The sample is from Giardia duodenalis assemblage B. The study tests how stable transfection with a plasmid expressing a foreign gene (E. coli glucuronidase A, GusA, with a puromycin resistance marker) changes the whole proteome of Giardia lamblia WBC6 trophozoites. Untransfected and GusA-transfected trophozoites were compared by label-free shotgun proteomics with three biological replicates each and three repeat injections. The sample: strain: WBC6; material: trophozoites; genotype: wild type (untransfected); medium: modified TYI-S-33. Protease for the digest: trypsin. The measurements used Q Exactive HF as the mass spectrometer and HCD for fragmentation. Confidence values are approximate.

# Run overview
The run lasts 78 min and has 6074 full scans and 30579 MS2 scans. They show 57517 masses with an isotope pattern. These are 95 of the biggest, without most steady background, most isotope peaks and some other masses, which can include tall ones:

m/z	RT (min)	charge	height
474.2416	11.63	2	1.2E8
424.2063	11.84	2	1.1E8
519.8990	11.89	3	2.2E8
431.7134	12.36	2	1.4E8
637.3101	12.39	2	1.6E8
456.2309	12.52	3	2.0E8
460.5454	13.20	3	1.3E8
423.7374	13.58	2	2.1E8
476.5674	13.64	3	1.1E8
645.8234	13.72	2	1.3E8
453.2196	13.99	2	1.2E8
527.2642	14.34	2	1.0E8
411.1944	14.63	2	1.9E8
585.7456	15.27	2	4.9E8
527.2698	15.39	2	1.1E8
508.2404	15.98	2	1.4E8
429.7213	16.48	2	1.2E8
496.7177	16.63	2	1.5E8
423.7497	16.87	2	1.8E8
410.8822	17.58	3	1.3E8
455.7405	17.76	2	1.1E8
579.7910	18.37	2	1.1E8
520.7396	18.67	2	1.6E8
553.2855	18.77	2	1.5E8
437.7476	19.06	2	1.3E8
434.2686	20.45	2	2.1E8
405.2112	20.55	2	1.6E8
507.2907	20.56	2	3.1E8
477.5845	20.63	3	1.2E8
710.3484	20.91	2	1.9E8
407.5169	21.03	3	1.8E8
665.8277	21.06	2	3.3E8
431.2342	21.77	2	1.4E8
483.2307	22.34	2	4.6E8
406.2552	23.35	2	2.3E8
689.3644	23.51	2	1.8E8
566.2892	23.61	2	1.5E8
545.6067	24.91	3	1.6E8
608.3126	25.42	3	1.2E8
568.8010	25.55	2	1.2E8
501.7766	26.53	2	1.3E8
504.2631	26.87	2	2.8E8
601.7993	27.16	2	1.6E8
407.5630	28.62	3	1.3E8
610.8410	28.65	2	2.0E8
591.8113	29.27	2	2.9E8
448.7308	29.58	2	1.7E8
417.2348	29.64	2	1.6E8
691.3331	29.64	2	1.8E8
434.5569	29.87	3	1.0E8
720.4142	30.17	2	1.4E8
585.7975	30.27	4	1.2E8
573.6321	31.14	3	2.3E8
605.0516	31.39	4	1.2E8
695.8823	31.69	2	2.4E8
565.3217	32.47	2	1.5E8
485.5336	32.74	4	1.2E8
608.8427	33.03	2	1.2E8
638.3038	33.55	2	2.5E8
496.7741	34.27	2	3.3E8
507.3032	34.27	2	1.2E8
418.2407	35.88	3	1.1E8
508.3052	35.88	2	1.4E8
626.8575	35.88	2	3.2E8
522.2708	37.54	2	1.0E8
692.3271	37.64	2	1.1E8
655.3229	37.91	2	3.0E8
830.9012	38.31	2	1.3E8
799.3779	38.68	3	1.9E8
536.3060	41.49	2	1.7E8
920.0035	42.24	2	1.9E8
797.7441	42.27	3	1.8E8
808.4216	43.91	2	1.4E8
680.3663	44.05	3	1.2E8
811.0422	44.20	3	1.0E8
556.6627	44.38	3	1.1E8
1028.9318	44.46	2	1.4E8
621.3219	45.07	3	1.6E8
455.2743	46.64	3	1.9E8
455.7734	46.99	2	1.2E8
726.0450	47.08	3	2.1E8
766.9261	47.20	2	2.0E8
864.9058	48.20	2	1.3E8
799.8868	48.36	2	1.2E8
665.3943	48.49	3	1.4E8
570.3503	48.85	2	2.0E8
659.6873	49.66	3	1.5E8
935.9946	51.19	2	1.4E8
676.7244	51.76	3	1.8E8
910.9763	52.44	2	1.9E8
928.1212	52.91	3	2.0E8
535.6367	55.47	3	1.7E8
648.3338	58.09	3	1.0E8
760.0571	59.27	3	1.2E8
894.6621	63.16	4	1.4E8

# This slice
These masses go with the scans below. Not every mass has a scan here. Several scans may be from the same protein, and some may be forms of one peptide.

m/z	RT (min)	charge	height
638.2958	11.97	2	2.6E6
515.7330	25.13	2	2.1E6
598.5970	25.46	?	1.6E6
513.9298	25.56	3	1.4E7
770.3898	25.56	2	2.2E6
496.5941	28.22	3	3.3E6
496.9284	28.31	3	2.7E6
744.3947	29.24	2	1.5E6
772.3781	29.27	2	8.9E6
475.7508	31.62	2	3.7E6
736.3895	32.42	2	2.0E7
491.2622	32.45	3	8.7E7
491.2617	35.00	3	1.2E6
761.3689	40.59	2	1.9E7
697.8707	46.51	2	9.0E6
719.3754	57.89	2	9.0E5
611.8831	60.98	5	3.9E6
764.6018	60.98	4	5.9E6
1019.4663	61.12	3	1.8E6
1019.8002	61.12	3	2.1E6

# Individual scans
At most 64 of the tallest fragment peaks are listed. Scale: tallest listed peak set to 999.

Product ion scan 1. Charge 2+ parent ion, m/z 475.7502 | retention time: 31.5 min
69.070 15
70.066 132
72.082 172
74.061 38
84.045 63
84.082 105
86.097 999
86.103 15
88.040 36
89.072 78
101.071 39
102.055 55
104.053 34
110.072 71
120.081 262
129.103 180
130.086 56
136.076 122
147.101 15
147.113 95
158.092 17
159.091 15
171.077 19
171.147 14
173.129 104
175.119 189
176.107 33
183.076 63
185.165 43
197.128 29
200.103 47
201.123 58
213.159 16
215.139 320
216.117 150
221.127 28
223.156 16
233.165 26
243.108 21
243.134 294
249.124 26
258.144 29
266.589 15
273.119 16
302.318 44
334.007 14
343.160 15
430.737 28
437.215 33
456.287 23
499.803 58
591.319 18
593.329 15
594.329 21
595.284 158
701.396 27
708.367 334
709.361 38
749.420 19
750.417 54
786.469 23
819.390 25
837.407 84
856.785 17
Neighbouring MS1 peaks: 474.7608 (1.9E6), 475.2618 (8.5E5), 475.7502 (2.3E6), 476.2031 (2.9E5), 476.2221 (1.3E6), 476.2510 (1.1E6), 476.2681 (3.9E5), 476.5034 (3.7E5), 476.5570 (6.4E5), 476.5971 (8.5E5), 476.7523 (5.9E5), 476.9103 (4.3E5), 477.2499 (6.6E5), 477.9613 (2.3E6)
Peptide call: IELGTFDR 0.99
Identified fragments:
74.061 imm T
84.045 imm E-H2O
86.097 imm L/I
88.040 imm D
102.055 imm E
120.081 imm F
158.092 y1-NH3
175.119 y1
215.139 a2
221.127 internal-TF-CO
243.134 b2
249.124 internal-TF
273.119 y2-NH3
437.215 y3
595.284 y5
708.367 y6
837.407 y7

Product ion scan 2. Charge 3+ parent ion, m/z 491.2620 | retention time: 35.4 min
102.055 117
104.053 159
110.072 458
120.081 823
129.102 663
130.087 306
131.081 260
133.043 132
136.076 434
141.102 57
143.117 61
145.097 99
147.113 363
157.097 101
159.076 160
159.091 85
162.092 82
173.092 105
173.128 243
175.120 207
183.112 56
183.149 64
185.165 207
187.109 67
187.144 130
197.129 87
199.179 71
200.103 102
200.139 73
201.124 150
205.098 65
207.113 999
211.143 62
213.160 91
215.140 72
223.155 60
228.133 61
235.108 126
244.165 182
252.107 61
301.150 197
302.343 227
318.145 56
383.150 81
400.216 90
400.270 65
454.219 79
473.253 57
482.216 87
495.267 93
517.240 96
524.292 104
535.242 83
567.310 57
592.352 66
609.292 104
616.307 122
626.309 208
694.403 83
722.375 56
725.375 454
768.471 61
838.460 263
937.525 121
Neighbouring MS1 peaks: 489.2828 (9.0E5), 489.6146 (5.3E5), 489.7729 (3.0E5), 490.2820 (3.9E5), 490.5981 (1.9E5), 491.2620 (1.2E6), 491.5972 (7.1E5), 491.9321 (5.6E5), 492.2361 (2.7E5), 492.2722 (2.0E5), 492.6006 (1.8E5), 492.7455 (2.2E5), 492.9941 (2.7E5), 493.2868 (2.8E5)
Peptide call: SFTAQVIVMNHPK 0.99
Identified fragments:
104.053 imm M
110.072 imm H
120.081 imm F
129.102 y1-H2O
130.087 y1-NH3
145.097 internal-TA-CO
147.113 y1
173.092 internal-TA
185.165 internal-VI-CO
200.103 internal-AQ
200.139 internal-QV-CO
207.113 a2
213.160 internal-VI
228.133 internal-QV
235.108 b2
244.165 y2
252.107 internal-NH
301.150 internal-TAQ
318.145 b3-H2O
383.150 internal-MNH
400.216 internal-TAQV
482.216 internal-VMNH
495.267 y4
517.240 b5-H2O
616.307 b6-H2O
626.309 y5
725.375 y6
838.460 y7
937.525 y8

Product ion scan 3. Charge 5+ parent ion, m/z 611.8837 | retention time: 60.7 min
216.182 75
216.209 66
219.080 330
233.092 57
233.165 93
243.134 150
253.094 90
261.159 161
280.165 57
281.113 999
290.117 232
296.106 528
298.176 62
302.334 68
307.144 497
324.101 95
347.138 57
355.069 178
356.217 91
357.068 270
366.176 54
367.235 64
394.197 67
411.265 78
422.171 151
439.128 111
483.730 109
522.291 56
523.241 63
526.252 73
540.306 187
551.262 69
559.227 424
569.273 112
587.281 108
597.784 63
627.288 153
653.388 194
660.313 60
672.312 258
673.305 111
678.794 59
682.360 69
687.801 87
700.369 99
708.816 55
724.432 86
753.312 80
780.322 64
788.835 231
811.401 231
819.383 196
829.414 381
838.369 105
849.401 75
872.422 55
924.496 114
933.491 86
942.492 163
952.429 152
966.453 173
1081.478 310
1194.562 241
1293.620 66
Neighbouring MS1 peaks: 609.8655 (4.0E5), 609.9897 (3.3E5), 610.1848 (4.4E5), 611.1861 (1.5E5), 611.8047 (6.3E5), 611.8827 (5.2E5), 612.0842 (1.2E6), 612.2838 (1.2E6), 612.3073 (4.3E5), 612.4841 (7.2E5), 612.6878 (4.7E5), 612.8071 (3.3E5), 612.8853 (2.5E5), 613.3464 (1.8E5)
Peptide call: SVC[+57.0215]YDEAGNRLHSAMAVLDFFLHDC[+57.0215]K 0.90
Identified fragments:
290.117 y2-NH3
307.144 y2
347.138 b3
366.176 internal-LHD
422.171 y3
439.128 internal-C[+57.0215]YD
483.730 y7++
559.227 y4
597.784 y9++
672.312 y5
819.383 y6
849.401 y22+++
966.453 y7
1081.478 y8
1194.562 y9
1293.620 y10
Probably mixed in: SMAPSLLEIFD, charge 2, m/z 611.81; its peaks: b2 219.080, y2 281.113, y3 394.197, y4 523.241, b7 700.369, b8 829.414, y8 933.491, b9 942.492

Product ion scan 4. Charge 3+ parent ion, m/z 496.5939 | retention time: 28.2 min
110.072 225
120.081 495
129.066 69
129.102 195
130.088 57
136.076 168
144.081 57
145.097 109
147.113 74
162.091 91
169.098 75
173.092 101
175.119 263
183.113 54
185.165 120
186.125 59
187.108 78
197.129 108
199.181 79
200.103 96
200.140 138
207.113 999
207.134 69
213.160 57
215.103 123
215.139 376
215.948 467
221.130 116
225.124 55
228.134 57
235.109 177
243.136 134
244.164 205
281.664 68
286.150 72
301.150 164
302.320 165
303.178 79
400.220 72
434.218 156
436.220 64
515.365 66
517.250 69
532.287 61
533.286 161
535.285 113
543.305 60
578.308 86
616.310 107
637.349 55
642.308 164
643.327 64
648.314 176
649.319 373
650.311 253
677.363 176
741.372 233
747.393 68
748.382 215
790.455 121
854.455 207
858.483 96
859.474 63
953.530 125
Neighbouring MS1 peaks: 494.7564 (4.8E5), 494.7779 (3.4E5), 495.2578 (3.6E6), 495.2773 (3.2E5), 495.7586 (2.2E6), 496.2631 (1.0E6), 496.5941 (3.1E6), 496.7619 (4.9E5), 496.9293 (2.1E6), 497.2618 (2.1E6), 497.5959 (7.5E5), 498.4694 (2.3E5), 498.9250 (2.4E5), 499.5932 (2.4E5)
Against scan 2, the neutral mass is about 16.00 Da heavier. Shared peaks include scan 2's b2, y1 and y2. Shifted by that mass: that scan's y5 to 642.308, y6 to 741.372, y7 to 854.455, y8 to 953.530.
Peptide call: SFTAQVIVM[+15.9949]NHPK 0.99
Identified fragments:
110.072 imm H
120.081 imm F
129.102 y1-H2O
130.088 y1-NH3
147.113 y1
207.113 a2
235.109 b2
244.164 y2
301.150 internal-TAQ
400.220 internal-TAQV
517.250 b5-H2O
578.308 y5-CH4SO
616.310 b6-H2O
642.308 y5
741.372 y6
747.393 b7
790.455 y7-CH4SO
854.455 y7
953.530 y8

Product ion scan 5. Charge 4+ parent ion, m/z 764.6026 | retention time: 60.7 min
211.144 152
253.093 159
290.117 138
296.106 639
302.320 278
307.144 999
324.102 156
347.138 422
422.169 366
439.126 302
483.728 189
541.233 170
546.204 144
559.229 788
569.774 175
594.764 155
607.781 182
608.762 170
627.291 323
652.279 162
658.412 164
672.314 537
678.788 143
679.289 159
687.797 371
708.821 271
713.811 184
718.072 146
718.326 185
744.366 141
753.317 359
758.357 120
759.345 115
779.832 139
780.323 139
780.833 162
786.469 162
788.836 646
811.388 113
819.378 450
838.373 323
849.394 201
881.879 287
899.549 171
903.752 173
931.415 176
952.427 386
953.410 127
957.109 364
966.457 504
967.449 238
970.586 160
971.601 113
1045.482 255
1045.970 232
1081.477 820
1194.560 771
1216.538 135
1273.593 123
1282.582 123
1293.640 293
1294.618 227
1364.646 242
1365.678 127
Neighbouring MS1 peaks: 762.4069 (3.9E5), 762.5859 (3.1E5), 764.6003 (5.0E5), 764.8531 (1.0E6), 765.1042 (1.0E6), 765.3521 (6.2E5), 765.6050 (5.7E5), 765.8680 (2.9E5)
Same neutral mass as scan 3, in a different charge state and at about the same time. Recurring here: scan 3's y5, y6, y7, y7++, y8, y9, y10 and y22+++.
Peptide call: SVC[+57.0215]YDEAGNRLHSAMAVLDFFLHDC[+57.0215]K 0.99
Identified fragments:
253.093 internal-HD
290.117 y2-NH3
296.106 internal-C[+57.0215]Y-CO
307.144 y2
324.102 internal-C[+57.0215]Y
347.138 b3
422.169 y3
439.126 internal-C[+57.0215]YD
483.728 y7++
541.233 y8++
559.229 y4
672.314 y5
718.072 y24++++
718.326 y24++++ 13C
744.366 y19+++
780.833 b14++
819.378 y6
849.394 y22+++
881.879 b16++
903.752 y23+++
931.415 b17++
957.109 y24+++
966.457 y7
1045.482 b19++
1081.477 y8
1194.560 y9
1273.593 y22++
1293.640 y10
1364.646 y11

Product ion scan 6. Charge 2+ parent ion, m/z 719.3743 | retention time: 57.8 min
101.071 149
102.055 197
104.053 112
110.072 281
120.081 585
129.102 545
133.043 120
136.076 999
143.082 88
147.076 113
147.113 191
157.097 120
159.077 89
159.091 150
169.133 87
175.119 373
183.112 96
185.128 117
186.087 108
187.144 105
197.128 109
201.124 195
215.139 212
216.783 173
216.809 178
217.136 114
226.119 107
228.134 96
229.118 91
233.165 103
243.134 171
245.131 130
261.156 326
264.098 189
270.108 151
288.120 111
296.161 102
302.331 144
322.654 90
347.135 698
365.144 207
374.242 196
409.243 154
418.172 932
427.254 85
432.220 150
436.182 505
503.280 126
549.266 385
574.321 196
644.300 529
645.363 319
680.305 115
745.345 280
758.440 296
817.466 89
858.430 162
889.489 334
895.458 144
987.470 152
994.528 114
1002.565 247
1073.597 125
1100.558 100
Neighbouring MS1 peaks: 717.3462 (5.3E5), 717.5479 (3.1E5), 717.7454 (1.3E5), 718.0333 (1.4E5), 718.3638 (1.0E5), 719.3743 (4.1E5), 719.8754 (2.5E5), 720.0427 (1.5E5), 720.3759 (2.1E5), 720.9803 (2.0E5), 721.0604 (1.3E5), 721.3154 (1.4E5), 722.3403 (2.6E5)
Peptide call: [+43.0058]-GYTALMIAAELNK 0.90
Identified fragments:
102.055 imm E
104.053 imm M
129.102 y1-H2O
136.076 imm Y
143.082 internal-AA
147.113 y1
185.128 internal-AL
215.139 internal-EL-CO
217.136 internal-LM-CO
228.134 internal-LN
243.134 internal-EL
245.131 internal-LM
261.156 y2
264.098 b2
347.135 b3-H2O
365.144 b3
374.242 y3
418.172 b4-H2O
436.182 b4
503.280 y4
549.266 b5
574.321 y5
645.363 y6
680.305 b6
758.440 y7
889.489 y8
1002.565 y9
1073.597 y10

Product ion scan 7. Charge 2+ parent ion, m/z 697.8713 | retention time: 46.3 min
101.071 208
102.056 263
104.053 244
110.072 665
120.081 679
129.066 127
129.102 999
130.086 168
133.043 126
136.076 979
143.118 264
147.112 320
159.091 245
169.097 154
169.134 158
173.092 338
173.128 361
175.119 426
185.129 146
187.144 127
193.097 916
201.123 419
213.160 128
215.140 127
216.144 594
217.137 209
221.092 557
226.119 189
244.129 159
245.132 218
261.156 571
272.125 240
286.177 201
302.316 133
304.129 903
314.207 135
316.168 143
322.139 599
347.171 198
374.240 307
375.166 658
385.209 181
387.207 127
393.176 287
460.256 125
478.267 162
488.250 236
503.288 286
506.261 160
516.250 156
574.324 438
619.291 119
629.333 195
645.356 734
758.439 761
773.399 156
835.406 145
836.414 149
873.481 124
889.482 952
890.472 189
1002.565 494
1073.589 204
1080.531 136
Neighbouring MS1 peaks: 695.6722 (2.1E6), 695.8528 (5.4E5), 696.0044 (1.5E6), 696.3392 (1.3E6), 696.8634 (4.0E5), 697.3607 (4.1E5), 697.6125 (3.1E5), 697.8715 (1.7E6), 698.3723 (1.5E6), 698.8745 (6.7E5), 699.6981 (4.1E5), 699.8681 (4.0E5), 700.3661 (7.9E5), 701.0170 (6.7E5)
Relative to scan 6, the neutral mass is about 43.01 Da lighter. Shared peaks include scan 6's y2, y3, y4, y5, y6, y7, y8 and y9. Shifted by that mass: scan 6's b2 to 221.092, b3 to 322.139, b4 to 393.176, b5 to 506.261.
Peptide call: GYTALMIAAELNK 0.99
Identified fragments:
102.056 imm E
104.053 imm M
129.102 y1-H2O
130.086 y1-NH3
136.076 imm Y
147.112 y1
173.092 internal-TA
185.129 internal-AL
193.097 a2
217.137 internal-LM-CO
221.092 b2
244.129 y2-NH3
245.132 internal-LM
261.156 y2
272.125 internal-AAE
286.177 internal-TAL
304.129 b3-H2O
316.168 internal-ALM
322.139 b3
374.240 y3
375.166 b4-H2O
385.209 internal-IAAE
387.207 internal-MIAA
393.176 b4
478.267 a5
488.250 b5-H2O
503.288 y4
506.261 b5
574.324 y5
619.291 b6-H2O
645.356 y6
758.439 y7
889.482 y8
1002.565 y9

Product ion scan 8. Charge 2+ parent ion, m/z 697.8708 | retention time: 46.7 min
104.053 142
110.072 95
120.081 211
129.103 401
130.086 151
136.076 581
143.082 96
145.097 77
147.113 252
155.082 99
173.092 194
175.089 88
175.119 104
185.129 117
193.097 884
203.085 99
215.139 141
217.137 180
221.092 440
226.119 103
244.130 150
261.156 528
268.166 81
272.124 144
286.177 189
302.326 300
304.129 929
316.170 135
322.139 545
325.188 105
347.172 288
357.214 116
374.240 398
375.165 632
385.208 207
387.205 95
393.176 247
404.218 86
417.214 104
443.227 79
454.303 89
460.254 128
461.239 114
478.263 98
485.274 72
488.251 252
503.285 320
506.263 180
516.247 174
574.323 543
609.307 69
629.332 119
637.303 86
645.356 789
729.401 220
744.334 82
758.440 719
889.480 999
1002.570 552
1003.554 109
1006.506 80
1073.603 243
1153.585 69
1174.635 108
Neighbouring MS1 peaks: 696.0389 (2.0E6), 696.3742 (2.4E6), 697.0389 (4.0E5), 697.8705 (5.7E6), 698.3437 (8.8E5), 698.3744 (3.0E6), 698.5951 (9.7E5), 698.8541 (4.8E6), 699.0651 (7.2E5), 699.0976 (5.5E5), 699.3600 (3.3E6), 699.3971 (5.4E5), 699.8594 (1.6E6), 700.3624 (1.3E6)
The same precursor as scan 7 and at about the same time. Recurring here: that scan's y2, y3, y4, y5, y6, y7, y8 and y9.
Peptide call: GYTALMIAAELNK 0.99
Identified fragments:
104.053 imm M
129.103 y1-H2O
130.086 y1-NH3
136.076 imm Y
143.082 internal-AA
145.097 internal-TA-CO
147.113 y1
155.082 internal-TA-H2O
173.092 internal-TA
185.129 internal-AL
193.097 a2
221.092 b2
244.130 y2-NH3
261.156 y2
268.166 internal-TAL-H2O
272.124 internal-AAE
286.177 internal-TAL
304.129 b3-H2O
316.170 internal-ALM
322.139 b3
357.214 y3-NH3
374.240 y3
375.165 b4-H2O
385.208 internal-IAAE
387.205 internal-MIAA
393.176 b4
417.214 internal-TALM
478.263 a5
485.274 y4-H2O
488.251 b5-H2O
503.285 y4
506.263 b5
574.323 y5
609.307 a6
637.303 b6
645.356 y6
758.440 y7
889.480 y8
1002.570 y9
1073.603 y10

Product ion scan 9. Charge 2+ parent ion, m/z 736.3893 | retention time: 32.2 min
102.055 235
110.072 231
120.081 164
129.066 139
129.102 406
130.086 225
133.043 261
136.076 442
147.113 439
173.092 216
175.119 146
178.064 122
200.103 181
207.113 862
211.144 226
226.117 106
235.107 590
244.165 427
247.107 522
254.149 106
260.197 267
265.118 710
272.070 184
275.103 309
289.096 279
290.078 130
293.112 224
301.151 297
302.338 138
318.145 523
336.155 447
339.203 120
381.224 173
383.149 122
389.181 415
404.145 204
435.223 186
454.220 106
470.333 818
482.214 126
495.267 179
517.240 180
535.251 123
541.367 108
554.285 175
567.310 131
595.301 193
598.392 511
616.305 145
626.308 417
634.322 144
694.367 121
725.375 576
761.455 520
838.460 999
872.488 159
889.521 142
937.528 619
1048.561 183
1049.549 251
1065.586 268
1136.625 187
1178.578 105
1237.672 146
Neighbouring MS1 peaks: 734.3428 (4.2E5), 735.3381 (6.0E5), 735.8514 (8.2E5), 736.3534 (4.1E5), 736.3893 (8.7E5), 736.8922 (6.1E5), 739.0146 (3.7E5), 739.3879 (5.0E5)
Same neutral mass as scan 2, at another charge, but 3 min earlier. Shared peaks include scan 2's b2, y1, y2, y4, y5, y6, y7 and y8.
Peptide call: SFTAQVIVMNHPK 0.99
Identified fragments:
110.072 imm H
120.081 imm F
129.102 y1-H2O
130.086 y1-NH3
147.113 y1
173.092 internal-TA
200.103 internal-AQ
207.113 a2
235.107 b2
244.165 y2
301.151 internal-TAQ
318.145 b3-H2O
336.155 b3
381.224 y3
383.149 internal-MNH
389.181 b4-H2O
482.214 internal-VMNH
495.267 y4
517.240 b5-H2O
535.251 b5
616.305 b6-H2O
626.308 y5
634.322 b6
725.375 y6
838.460 y7
937.528 y8
1048.561 y9-NH3
1065.586 y9
1136.625 y10
1237.672 y11

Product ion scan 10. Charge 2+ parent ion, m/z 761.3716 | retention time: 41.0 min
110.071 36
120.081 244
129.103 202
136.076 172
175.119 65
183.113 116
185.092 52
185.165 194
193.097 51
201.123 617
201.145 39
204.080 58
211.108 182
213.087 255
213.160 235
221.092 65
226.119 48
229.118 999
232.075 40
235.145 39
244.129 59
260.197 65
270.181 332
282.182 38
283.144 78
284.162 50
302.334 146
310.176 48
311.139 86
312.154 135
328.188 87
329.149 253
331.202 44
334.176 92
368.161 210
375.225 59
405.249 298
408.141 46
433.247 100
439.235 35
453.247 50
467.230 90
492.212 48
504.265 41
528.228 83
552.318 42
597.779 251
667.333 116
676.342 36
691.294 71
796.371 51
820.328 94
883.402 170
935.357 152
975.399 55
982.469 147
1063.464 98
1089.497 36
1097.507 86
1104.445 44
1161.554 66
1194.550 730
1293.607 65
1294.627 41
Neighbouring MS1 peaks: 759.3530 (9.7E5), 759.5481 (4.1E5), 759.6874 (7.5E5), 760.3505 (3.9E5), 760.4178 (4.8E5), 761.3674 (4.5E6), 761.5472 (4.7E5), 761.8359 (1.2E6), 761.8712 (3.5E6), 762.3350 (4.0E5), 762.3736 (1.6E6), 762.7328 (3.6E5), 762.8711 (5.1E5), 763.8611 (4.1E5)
Peptide call: EVVPDVSEYEDKL 0.99
Identified fragments:
136.076 imm Y
185.092 internal-PD-CO
201.123 a2
211.108 b2-H2O
213.087 internal-PD
229.118 b2
244.129 internal-DK
260.197 y2
310.176 b3-H2O
312.154 internal-VPD
328.188 b3
375.225 y3
408.141 internal-YED
504.265 y4
528.228 internal-PDVSE
597.779 y10++
667.333 y5
691.294 internal-PDVSEY
796.371 y6
883.402 y7
982.469 y8
1097.507 y9
1194.550 y10
1293.607 y11

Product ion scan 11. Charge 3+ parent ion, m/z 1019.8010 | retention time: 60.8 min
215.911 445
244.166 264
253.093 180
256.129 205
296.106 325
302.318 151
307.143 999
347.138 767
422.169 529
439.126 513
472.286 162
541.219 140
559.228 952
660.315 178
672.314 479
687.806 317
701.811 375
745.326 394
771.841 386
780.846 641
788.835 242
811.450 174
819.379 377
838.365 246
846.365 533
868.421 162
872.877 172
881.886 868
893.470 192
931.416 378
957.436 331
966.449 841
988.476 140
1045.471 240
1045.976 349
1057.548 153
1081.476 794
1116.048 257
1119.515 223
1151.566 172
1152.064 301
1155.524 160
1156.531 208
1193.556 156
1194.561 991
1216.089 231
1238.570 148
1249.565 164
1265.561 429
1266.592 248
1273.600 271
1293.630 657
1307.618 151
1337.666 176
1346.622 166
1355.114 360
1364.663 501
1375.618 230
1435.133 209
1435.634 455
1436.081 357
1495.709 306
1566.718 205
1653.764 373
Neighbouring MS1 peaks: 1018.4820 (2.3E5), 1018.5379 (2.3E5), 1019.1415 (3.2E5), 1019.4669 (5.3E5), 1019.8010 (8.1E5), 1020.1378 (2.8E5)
Peptide call: SVC[+57.0215]YDEAGNRLHSAMAVLDFFLHDC[+57.0215]K via the M+2 peak 0.99
Identified fragments:
253.093 internal-HD
307.143 y2
347.138 b3
422.169 y3
439.126 internal-C[+57.0215]YD
541.219 y4-H2O
559.228 y4
672.314 y5
701.811 b12++
745.326 b13++
771.841 b14-H2O++
780.846 b14++
819.379 y6
846.365 b15++
872.877 b16-H2O++
881.886 b16++
931.416 b17++
966.449 y7
1045.471 b19++
1045.976 b19++ 13C
1081.476 y8
1116.048 y19++
1151.566 y20++
1152.064 y20++ 13C
1194.561 y9
1216.089 y21++
1265.561 b11
1273.600 y22++
1293.630 y10
1346.622 y23-NH3++
1364.663 y11
1435.133 y24++
1435.634 y24++ 13C
1495.709 y12
1653.764 y14

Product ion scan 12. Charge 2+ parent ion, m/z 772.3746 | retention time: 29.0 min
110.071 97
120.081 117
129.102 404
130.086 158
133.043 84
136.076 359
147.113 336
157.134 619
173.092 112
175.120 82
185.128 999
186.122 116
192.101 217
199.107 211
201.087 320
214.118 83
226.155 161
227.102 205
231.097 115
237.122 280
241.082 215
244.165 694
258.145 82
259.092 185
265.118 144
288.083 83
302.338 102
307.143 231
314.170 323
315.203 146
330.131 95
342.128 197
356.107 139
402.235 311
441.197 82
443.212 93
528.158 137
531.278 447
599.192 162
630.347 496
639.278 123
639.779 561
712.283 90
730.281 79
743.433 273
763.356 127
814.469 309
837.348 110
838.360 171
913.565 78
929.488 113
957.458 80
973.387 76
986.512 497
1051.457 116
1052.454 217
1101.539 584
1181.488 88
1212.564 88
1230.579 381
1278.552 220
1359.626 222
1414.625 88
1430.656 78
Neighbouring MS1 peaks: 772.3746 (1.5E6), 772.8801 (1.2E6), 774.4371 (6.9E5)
Peptide call: LAEEDGDALVESAPK 0.99
Identified fragments:
129.102 y1-H2O
130.086 y1-NH3
147.113 y1
157.134 a2
173.092 internal-AE-CO
185.128 b2
201.087 internal-AE
226.155 y2-H2O
231.097 internal-EE-CO
241.082 internal-EE-H2O
244.165 y2
259.092 internal-EE
288.083 internal-DGD
314.170 b3
315.203 y3
330.131 internal-AEE
402.235 y4
443.212 b4
531.278 y5
630.347 y6
712.283 b7-H2O
730.281 b7
743.433 y7
814.469 y8
929.488 y9
986.512 y10
1101.539 y11
1212.564 y12-H2O
1230.579 y12
1359.626 y13
1430.656 y14

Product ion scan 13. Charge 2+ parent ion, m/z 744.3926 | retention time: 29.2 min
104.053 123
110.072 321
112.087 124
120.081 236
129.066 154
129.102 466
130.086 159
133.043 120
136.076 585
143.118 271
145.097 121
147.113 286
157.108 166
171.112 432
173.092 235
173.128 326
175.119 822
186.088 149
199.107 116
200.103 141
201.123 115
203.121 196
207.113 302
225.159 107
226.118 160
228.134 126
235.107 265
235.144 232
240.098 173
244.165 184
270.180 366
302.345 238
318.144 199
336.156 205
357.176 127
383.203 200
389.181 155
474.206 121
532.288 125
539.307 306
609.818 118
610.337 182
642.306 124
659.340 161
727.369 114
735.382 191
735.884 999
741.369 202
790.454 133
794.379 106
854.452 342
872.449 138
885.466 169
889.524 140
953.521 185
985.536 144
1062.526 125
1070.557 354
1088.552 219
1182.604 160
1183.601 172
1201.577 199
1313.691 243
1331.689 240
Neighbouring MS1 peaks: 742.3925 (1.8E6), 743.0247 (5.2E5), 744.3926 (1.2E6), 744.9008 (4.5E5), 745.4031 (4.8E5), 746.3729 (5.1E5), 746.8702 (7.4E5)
The same neutral mass as scan 4, at another charge. Recurring here: scan 4's b2, y1, y2, y5, y6, y7 and y8.
Peptide call: SFTAQVIVM[+15.9949]NHPK 0.90
Identified fragments:
104.053 imm M
110.072 imm H
120.081 imm F
129.102 y1-H2O
130.086 y1-NH3
147.113 y1
207.113 a2
235.107 b2
244.165 y2
318.144 b3-H2O
336.156 b3
389.181 b4-H2O
642.306 y5
735.382 precursor-H2O++
741.369 y6
790.454 y7-CH4SO
854.452 y7
889.524 y8-CH4SO
953.521 y8

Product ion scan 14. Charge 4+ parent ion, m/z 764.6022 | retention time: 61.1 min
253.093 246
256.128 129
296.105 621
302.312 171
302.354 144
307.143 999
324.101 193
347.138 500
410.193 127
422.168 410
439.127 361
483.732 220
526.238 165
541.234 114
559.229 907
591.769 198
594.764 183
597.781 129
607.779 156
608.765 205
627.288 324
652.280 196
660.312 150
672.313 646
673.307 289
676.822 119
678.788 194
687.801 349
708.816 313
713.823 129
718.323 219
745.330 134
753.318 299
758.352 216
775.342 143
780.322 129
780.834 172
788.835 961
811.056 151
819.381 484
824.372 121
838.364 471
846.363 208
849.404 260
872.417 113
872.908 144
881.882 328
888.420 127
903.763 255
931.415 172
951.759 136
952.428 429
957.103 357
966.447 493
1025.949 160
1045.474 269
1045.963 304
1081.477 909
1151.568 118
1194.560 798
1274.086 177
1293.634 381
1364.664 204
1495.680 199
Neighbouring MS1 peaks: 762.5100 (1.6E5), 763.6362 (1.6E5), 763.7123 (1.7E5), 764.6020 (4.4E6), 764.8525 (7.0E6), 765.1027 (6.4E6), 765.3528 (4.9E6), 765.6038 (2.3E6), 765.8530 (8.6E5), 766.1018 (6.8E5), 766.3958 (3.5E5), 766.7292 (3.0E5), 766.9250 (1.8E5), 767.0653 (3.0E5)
Same precursor as scan 5 and at about the same time. Recurring here: scan 5's y8, y8++, y9, y10, y11, y22+++, y23+++ and y24+++.
Peptide call: SVC[+57.0215]YDEAGNRLHSAMAVLDFFLHDC[+57.0215]K 0.99
Identified fragments:
253.093 internal-HD
296.105 internal-C[+57.0215]Y-CO
307.143 y2
324.101 internal-C[+57.0215]Y
347.138 b3
410.193 y6++
422.168 y3
439.127 internal-C[+57.0215]YD
483.732 y7++
541.234 y8++
559.229 y4
597.781 y9++
672.313 y5
745.330 b13++
780.834 b14++
811.056 y21+++
819.381 y6
846.363 b15++
849.404 y22+++
881.882 b16++
903.763 y23+++
931.415 b17++
957.103 y24+++
966.447 y7
1045.474 b19++
1081.477 y8
1151.568 y20++
1194.560 y9
1293.634 y10
1364.664 y11
1495.680 y12

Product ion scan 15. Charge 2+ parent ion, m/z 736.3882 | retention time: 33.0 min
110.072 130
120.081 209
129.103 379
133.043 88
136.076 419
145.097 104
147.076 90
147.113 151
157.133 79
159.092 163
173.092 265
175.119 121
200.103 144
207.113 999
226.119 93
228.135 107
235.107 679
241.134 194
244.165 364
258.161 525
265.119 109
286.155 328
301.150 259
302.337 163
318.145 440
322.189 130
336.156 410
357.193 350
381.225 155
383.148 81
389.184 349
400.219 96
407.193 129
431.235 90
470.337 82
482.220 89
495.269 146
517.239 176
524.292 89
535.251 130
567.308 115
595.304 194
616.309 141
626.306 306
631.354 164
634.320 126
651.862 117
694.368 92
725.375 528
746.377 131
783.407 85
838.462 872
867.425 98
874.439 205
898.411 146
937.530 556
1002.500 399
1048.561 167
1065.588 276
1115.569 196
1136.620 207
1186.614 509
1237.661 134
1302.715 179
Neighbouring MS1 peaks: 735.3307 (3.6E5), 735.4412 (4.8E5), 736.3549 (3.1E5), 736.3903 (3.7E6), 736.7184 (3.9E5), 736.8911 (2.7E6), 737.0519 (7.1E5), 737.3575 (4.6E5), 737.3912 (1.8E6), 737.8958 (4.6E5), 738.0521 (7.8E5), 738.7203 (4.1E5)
The same precursor as scan 9. The peaks in common include that scan's y4, y5, y6, y7, y8, y9, y10 and y11.
Peptide call: SFTAQVIVMNHPK 0.99
Identified fragments:
110.072 imm H
120.081 imm F
129.103 y1-H2O
145.097 internal-TA-CO
147.113 y1
173.092 internal-TA
200.103 internal-AQ
207.113 a2
228.135 internal-QV
235.107 b2
244.165 y2
301.150 internal-TAQ
318.145 b3-H2O
336.156 b3
381.225 y3
383.148 internal-MNH
389.184 b4-H2O
400.219 internal-TAQV
407.193 b4
482.220 internal-VMNH
495.269 y4
517.239 b5-H2O
535.251 b5
616.309 b6-H2O
626.306 y5
634.320 b6
725.375 y6
838.462 y7
937.530 y8
1048.561 y9-NH3
1065.588 y9
1136.620 y10
1237.661 y11

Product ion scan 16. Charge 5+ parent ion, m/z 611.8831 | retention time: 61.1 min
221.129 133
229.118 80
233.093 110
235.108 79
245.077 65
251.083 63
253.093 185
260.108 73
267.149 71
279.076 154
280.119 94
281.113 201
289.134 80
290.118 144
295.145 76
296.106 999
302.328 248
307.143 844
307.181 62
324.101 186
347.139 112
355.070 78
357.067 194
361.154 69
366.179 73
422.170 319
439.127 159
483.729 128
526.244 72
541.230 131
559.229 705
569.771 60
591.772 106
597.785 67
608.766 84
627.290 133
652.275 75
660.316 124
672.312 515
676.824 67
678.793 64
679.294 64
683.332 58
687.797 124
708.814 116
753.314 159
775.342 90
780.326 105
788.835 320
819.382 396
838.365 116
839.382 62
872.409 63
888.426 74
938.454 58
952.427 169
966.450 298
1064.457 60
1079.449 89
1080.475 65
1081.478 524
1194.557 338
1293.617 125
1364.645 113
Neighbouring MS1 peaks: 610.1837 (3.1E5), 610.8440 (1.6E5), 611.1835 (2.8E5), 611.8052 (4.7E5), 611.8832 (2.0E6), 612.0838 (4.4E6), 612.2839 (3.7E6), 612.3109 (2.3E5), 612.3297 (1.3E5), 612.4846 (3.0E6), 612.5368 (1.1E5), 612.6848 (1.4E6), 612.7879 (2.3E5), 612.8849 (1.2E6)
Same neutral mass as scan 14, at another charge and at about the same time. Shared peaks include scan 14's y5, y6, y7, y7++, y8, y9, y9++ and y10.
Peptide call: SVC[+57.0215]YDEAGNRLHSAMAVLDFFLHDC[+57.0215]K 0.90
Identified fragments:
229.118 internal-LD
245.077 internal-DE
253.093 internal-HD
260.108 internal-VC[+57.0215]
267.149 internal-FF-CO
280.119 y4++
289.134 y2-H2O
290.118 y2-NH3
295.145 internal-FF
296.106 internal-C[+57.0215]Y-CO
307.143 y2
324.101 internal-C[+57.0215]Y
347.139 b3
361.154 internal-SAMA
366.179 internal-LHD
422.170 y3
439.127 internal-C[+57.0215]YD
483.729 y7++
559.229 y4
597.785 y9++
672.312 y5
819.382 y6
966.450 y7
1064.457 y8-NH3
1081.478 y8
1194.557 y9
1293.617 y10

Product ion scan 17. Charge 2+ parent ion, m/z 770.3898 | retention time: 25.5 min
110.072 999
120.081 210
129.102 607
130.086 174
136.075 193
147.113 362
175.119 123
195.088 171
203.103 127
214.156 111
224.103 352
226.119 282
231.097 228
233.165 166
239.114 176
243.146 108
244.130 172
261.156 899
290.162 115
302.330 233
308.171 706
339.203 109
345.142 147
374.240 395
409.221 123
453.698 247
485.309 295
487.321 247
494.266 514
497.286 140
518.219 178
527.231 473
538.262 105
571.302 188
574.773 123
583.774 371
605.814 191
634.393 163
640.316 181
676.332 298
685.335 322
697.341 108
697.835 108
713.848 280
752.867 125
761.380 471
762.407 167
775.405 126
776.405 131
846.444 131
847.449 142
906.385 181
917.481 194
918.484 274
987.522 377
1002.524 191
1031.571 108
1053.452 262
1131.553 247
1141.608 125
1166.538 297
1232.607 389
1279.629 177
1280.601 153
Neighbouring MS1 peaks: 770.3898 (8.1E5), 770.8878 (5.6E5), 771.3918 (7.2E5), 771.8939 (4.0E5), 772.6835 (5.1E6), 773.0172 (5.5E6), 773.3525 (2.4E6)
Peptide call: LGHTEC[+57.0215]AHFLLNK 0.99
Identified fragments:
110.072 imm H
120.081 imm F
129.102 y1-H2O
130.086 y1-NH3
147.113 y1
195.088 internal-GH
203.103 internal-TE-CO
231.097 internal-TE
239.114 internal-HT
243.146 y2-H2O
244.130 y2-NH3
261.156 y2
290.162 b3-H2O
308.171 b3
374.240 y3
409.221 b4
453.698 b8++
487.321 y4
518.219 b9-H2O++
527.231 b9++
538.262 b5
574.773 b10-H2O++
583.774 b10++
634.393 y5
640.316 b11++
676.332 y11-H2O++
685.335 y11++
697.341 b12++
713.848 y12++
761.380 precursor-H2O++
906.385 b8
1002.524 y8
1053.452 b9
1131.553 y9
1166.538 b10
1232.607 y10
1279.629 b11

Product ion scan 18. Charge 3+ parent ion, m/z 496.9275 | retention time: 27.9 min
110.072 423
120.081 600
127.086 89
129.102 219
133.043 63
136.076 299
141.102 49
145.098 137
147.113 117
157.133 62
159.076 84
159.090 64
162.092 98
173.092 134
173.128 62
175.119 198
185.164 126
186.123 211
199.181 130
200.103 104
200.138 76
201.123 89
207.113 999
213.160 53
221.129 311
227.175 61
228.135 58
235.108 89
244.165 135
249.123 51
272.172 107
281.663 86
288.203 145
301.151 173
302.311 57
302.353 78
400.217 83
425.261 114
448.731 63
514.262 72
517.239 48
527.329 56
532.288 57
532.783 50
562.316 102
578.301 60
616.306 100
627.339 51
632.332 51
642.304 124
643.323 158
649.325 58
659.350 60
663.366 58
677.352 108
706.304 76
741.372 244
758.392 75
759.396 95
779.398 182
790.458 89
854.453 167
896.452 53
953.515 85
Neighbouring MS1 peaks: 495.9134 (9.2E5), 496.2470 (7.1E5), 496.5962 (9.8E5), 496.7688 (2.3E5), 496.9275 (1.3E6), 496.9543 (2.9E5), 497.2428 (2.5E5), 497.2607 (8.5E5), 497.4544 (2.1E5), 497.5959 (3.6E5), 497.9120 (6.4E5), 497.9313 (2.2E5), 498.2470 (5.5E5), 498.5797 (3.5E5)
Peptide call: SFTAQVIVM[+15.9949]NHPK via the M+1 peak 0.99
Identified fragments:
110.072 imm H
120.081 imm F
129.102 y1-H2O
147.113 y1
207.113 a2
235.108 b2
244.165 y2
301.151 internal-TAQ
400.217 internal-TAQV
517.239 b5-H2O
532.783 y9-NH3++
578.301 y5-CH4SO
616.306 b6-H2O
627.339 y11++
642.304 y5
741.372 y6
790.458 y7-CH4SO
854.453 y7
953.515 y8

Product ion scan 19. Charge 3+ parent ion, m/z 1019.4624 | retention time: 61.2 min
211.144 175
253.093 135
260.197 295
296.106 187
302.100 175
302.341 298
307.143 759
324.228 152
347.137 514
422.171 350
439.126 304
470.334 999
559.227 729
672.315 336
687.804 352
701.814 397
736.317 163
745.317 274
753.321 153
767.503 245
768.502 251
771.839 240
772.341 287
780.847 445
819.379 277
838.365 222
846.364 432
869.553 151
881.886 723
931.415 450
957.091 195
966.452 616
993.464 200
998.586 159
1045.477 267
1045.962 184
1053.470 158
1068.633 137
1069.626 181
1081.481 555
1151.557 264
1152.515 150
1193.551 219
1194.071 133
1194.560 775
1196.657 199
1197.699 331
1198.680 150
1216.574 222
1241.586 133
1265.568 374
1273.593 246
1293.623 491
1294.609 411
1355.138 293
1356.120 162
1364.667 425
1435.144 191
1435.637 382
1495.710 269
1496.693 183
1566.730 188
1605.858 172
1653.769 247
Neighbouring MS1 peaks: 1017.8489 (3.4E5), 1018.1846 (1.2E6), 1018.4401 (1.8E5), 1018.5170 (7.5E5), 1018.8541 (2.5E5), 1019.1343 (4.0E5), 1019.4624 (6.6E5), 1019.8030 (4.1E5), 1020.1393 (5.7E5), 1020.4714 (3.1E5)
Peptide call: SVC[+57.0215]YDEAGNRLHSAMAVLDFFLHDC[+57.0215]K via the M+1 peak 0.99
Identified fragments:
253.093 internal-HD
307.143 y2
347.137 b3
422.171 y3
439.126 internal-C[+57.0215]YD
559.227 y4
672.315 y5
701.814 b12++
736.317 b13-H2O++
745.317 b13++
771.839 b14-H2O++
772.341 b14-NH3++
780.847 b14++
819.379 y6
846.364 b15++
881.886 b16++
931.415 b17++
966.452 y7
1045.477 b19++
1081.481 y8
1151.557 y20++
1194.560 y9
1265.568 b11
1273.593 y22++
1293.623 y10
1355.138 y23++
1364.667 y11
1435.144 y24++
1435.637 y24++ 13C
1495.710 y12
1566.730 y13
1653.769 y14

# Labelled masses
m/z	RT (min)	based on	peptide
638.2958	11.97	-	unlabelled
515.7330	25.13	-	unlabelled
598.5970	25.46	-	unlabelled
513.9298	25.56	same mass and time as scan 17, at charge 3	LGHTEC[+57.0215]AHFLLNK
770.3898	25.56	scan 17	LGHTEC[+57.0215]AHFLLNK
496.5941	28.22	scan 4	SFTAQVIVM[+15.9949]NHPK
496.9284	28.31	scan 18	SFTAQVIVM[+15.9949]NHPK via the M+1 peak
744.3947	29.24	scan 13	SFTAQVIVM[+15.9949]NHPK
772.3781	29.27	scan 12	LAEEDGDALVESAPK
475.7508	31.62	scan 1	IELGTFDR
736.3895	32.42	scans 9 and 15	SFTAQVIVMNHPK
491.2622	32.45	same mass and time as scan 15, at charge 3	SFTAQVIVMNHPK
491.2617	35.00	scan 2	SFTAQVIVMNHPK
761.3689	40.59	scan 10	EVVPDVSEYEDKL
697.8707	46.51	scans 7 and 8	GYTALMIAAELNK
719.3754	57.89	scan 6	[+43.0058]-GYTALMIAAELNK
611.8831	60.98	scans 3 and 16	SVC[+57.0215]YDEAGNRLHSAMAVLDFFLHDC[+57.0215]K
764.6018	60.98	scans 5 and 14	SVC[+57.0215]YDEAGNRLHSAMAVLDFFLHDC[+57.0215]K
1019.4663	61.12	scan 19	SVC[+57.0215]YDEAGNRLHSAMAVLDFFLHDC[+57.0215]K via the M+1 peak
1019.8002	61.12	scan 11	SVC[+57.0215]YDEAGNRLHSAMAVLDFFLHDC[+57.0215]K via the M+2 peak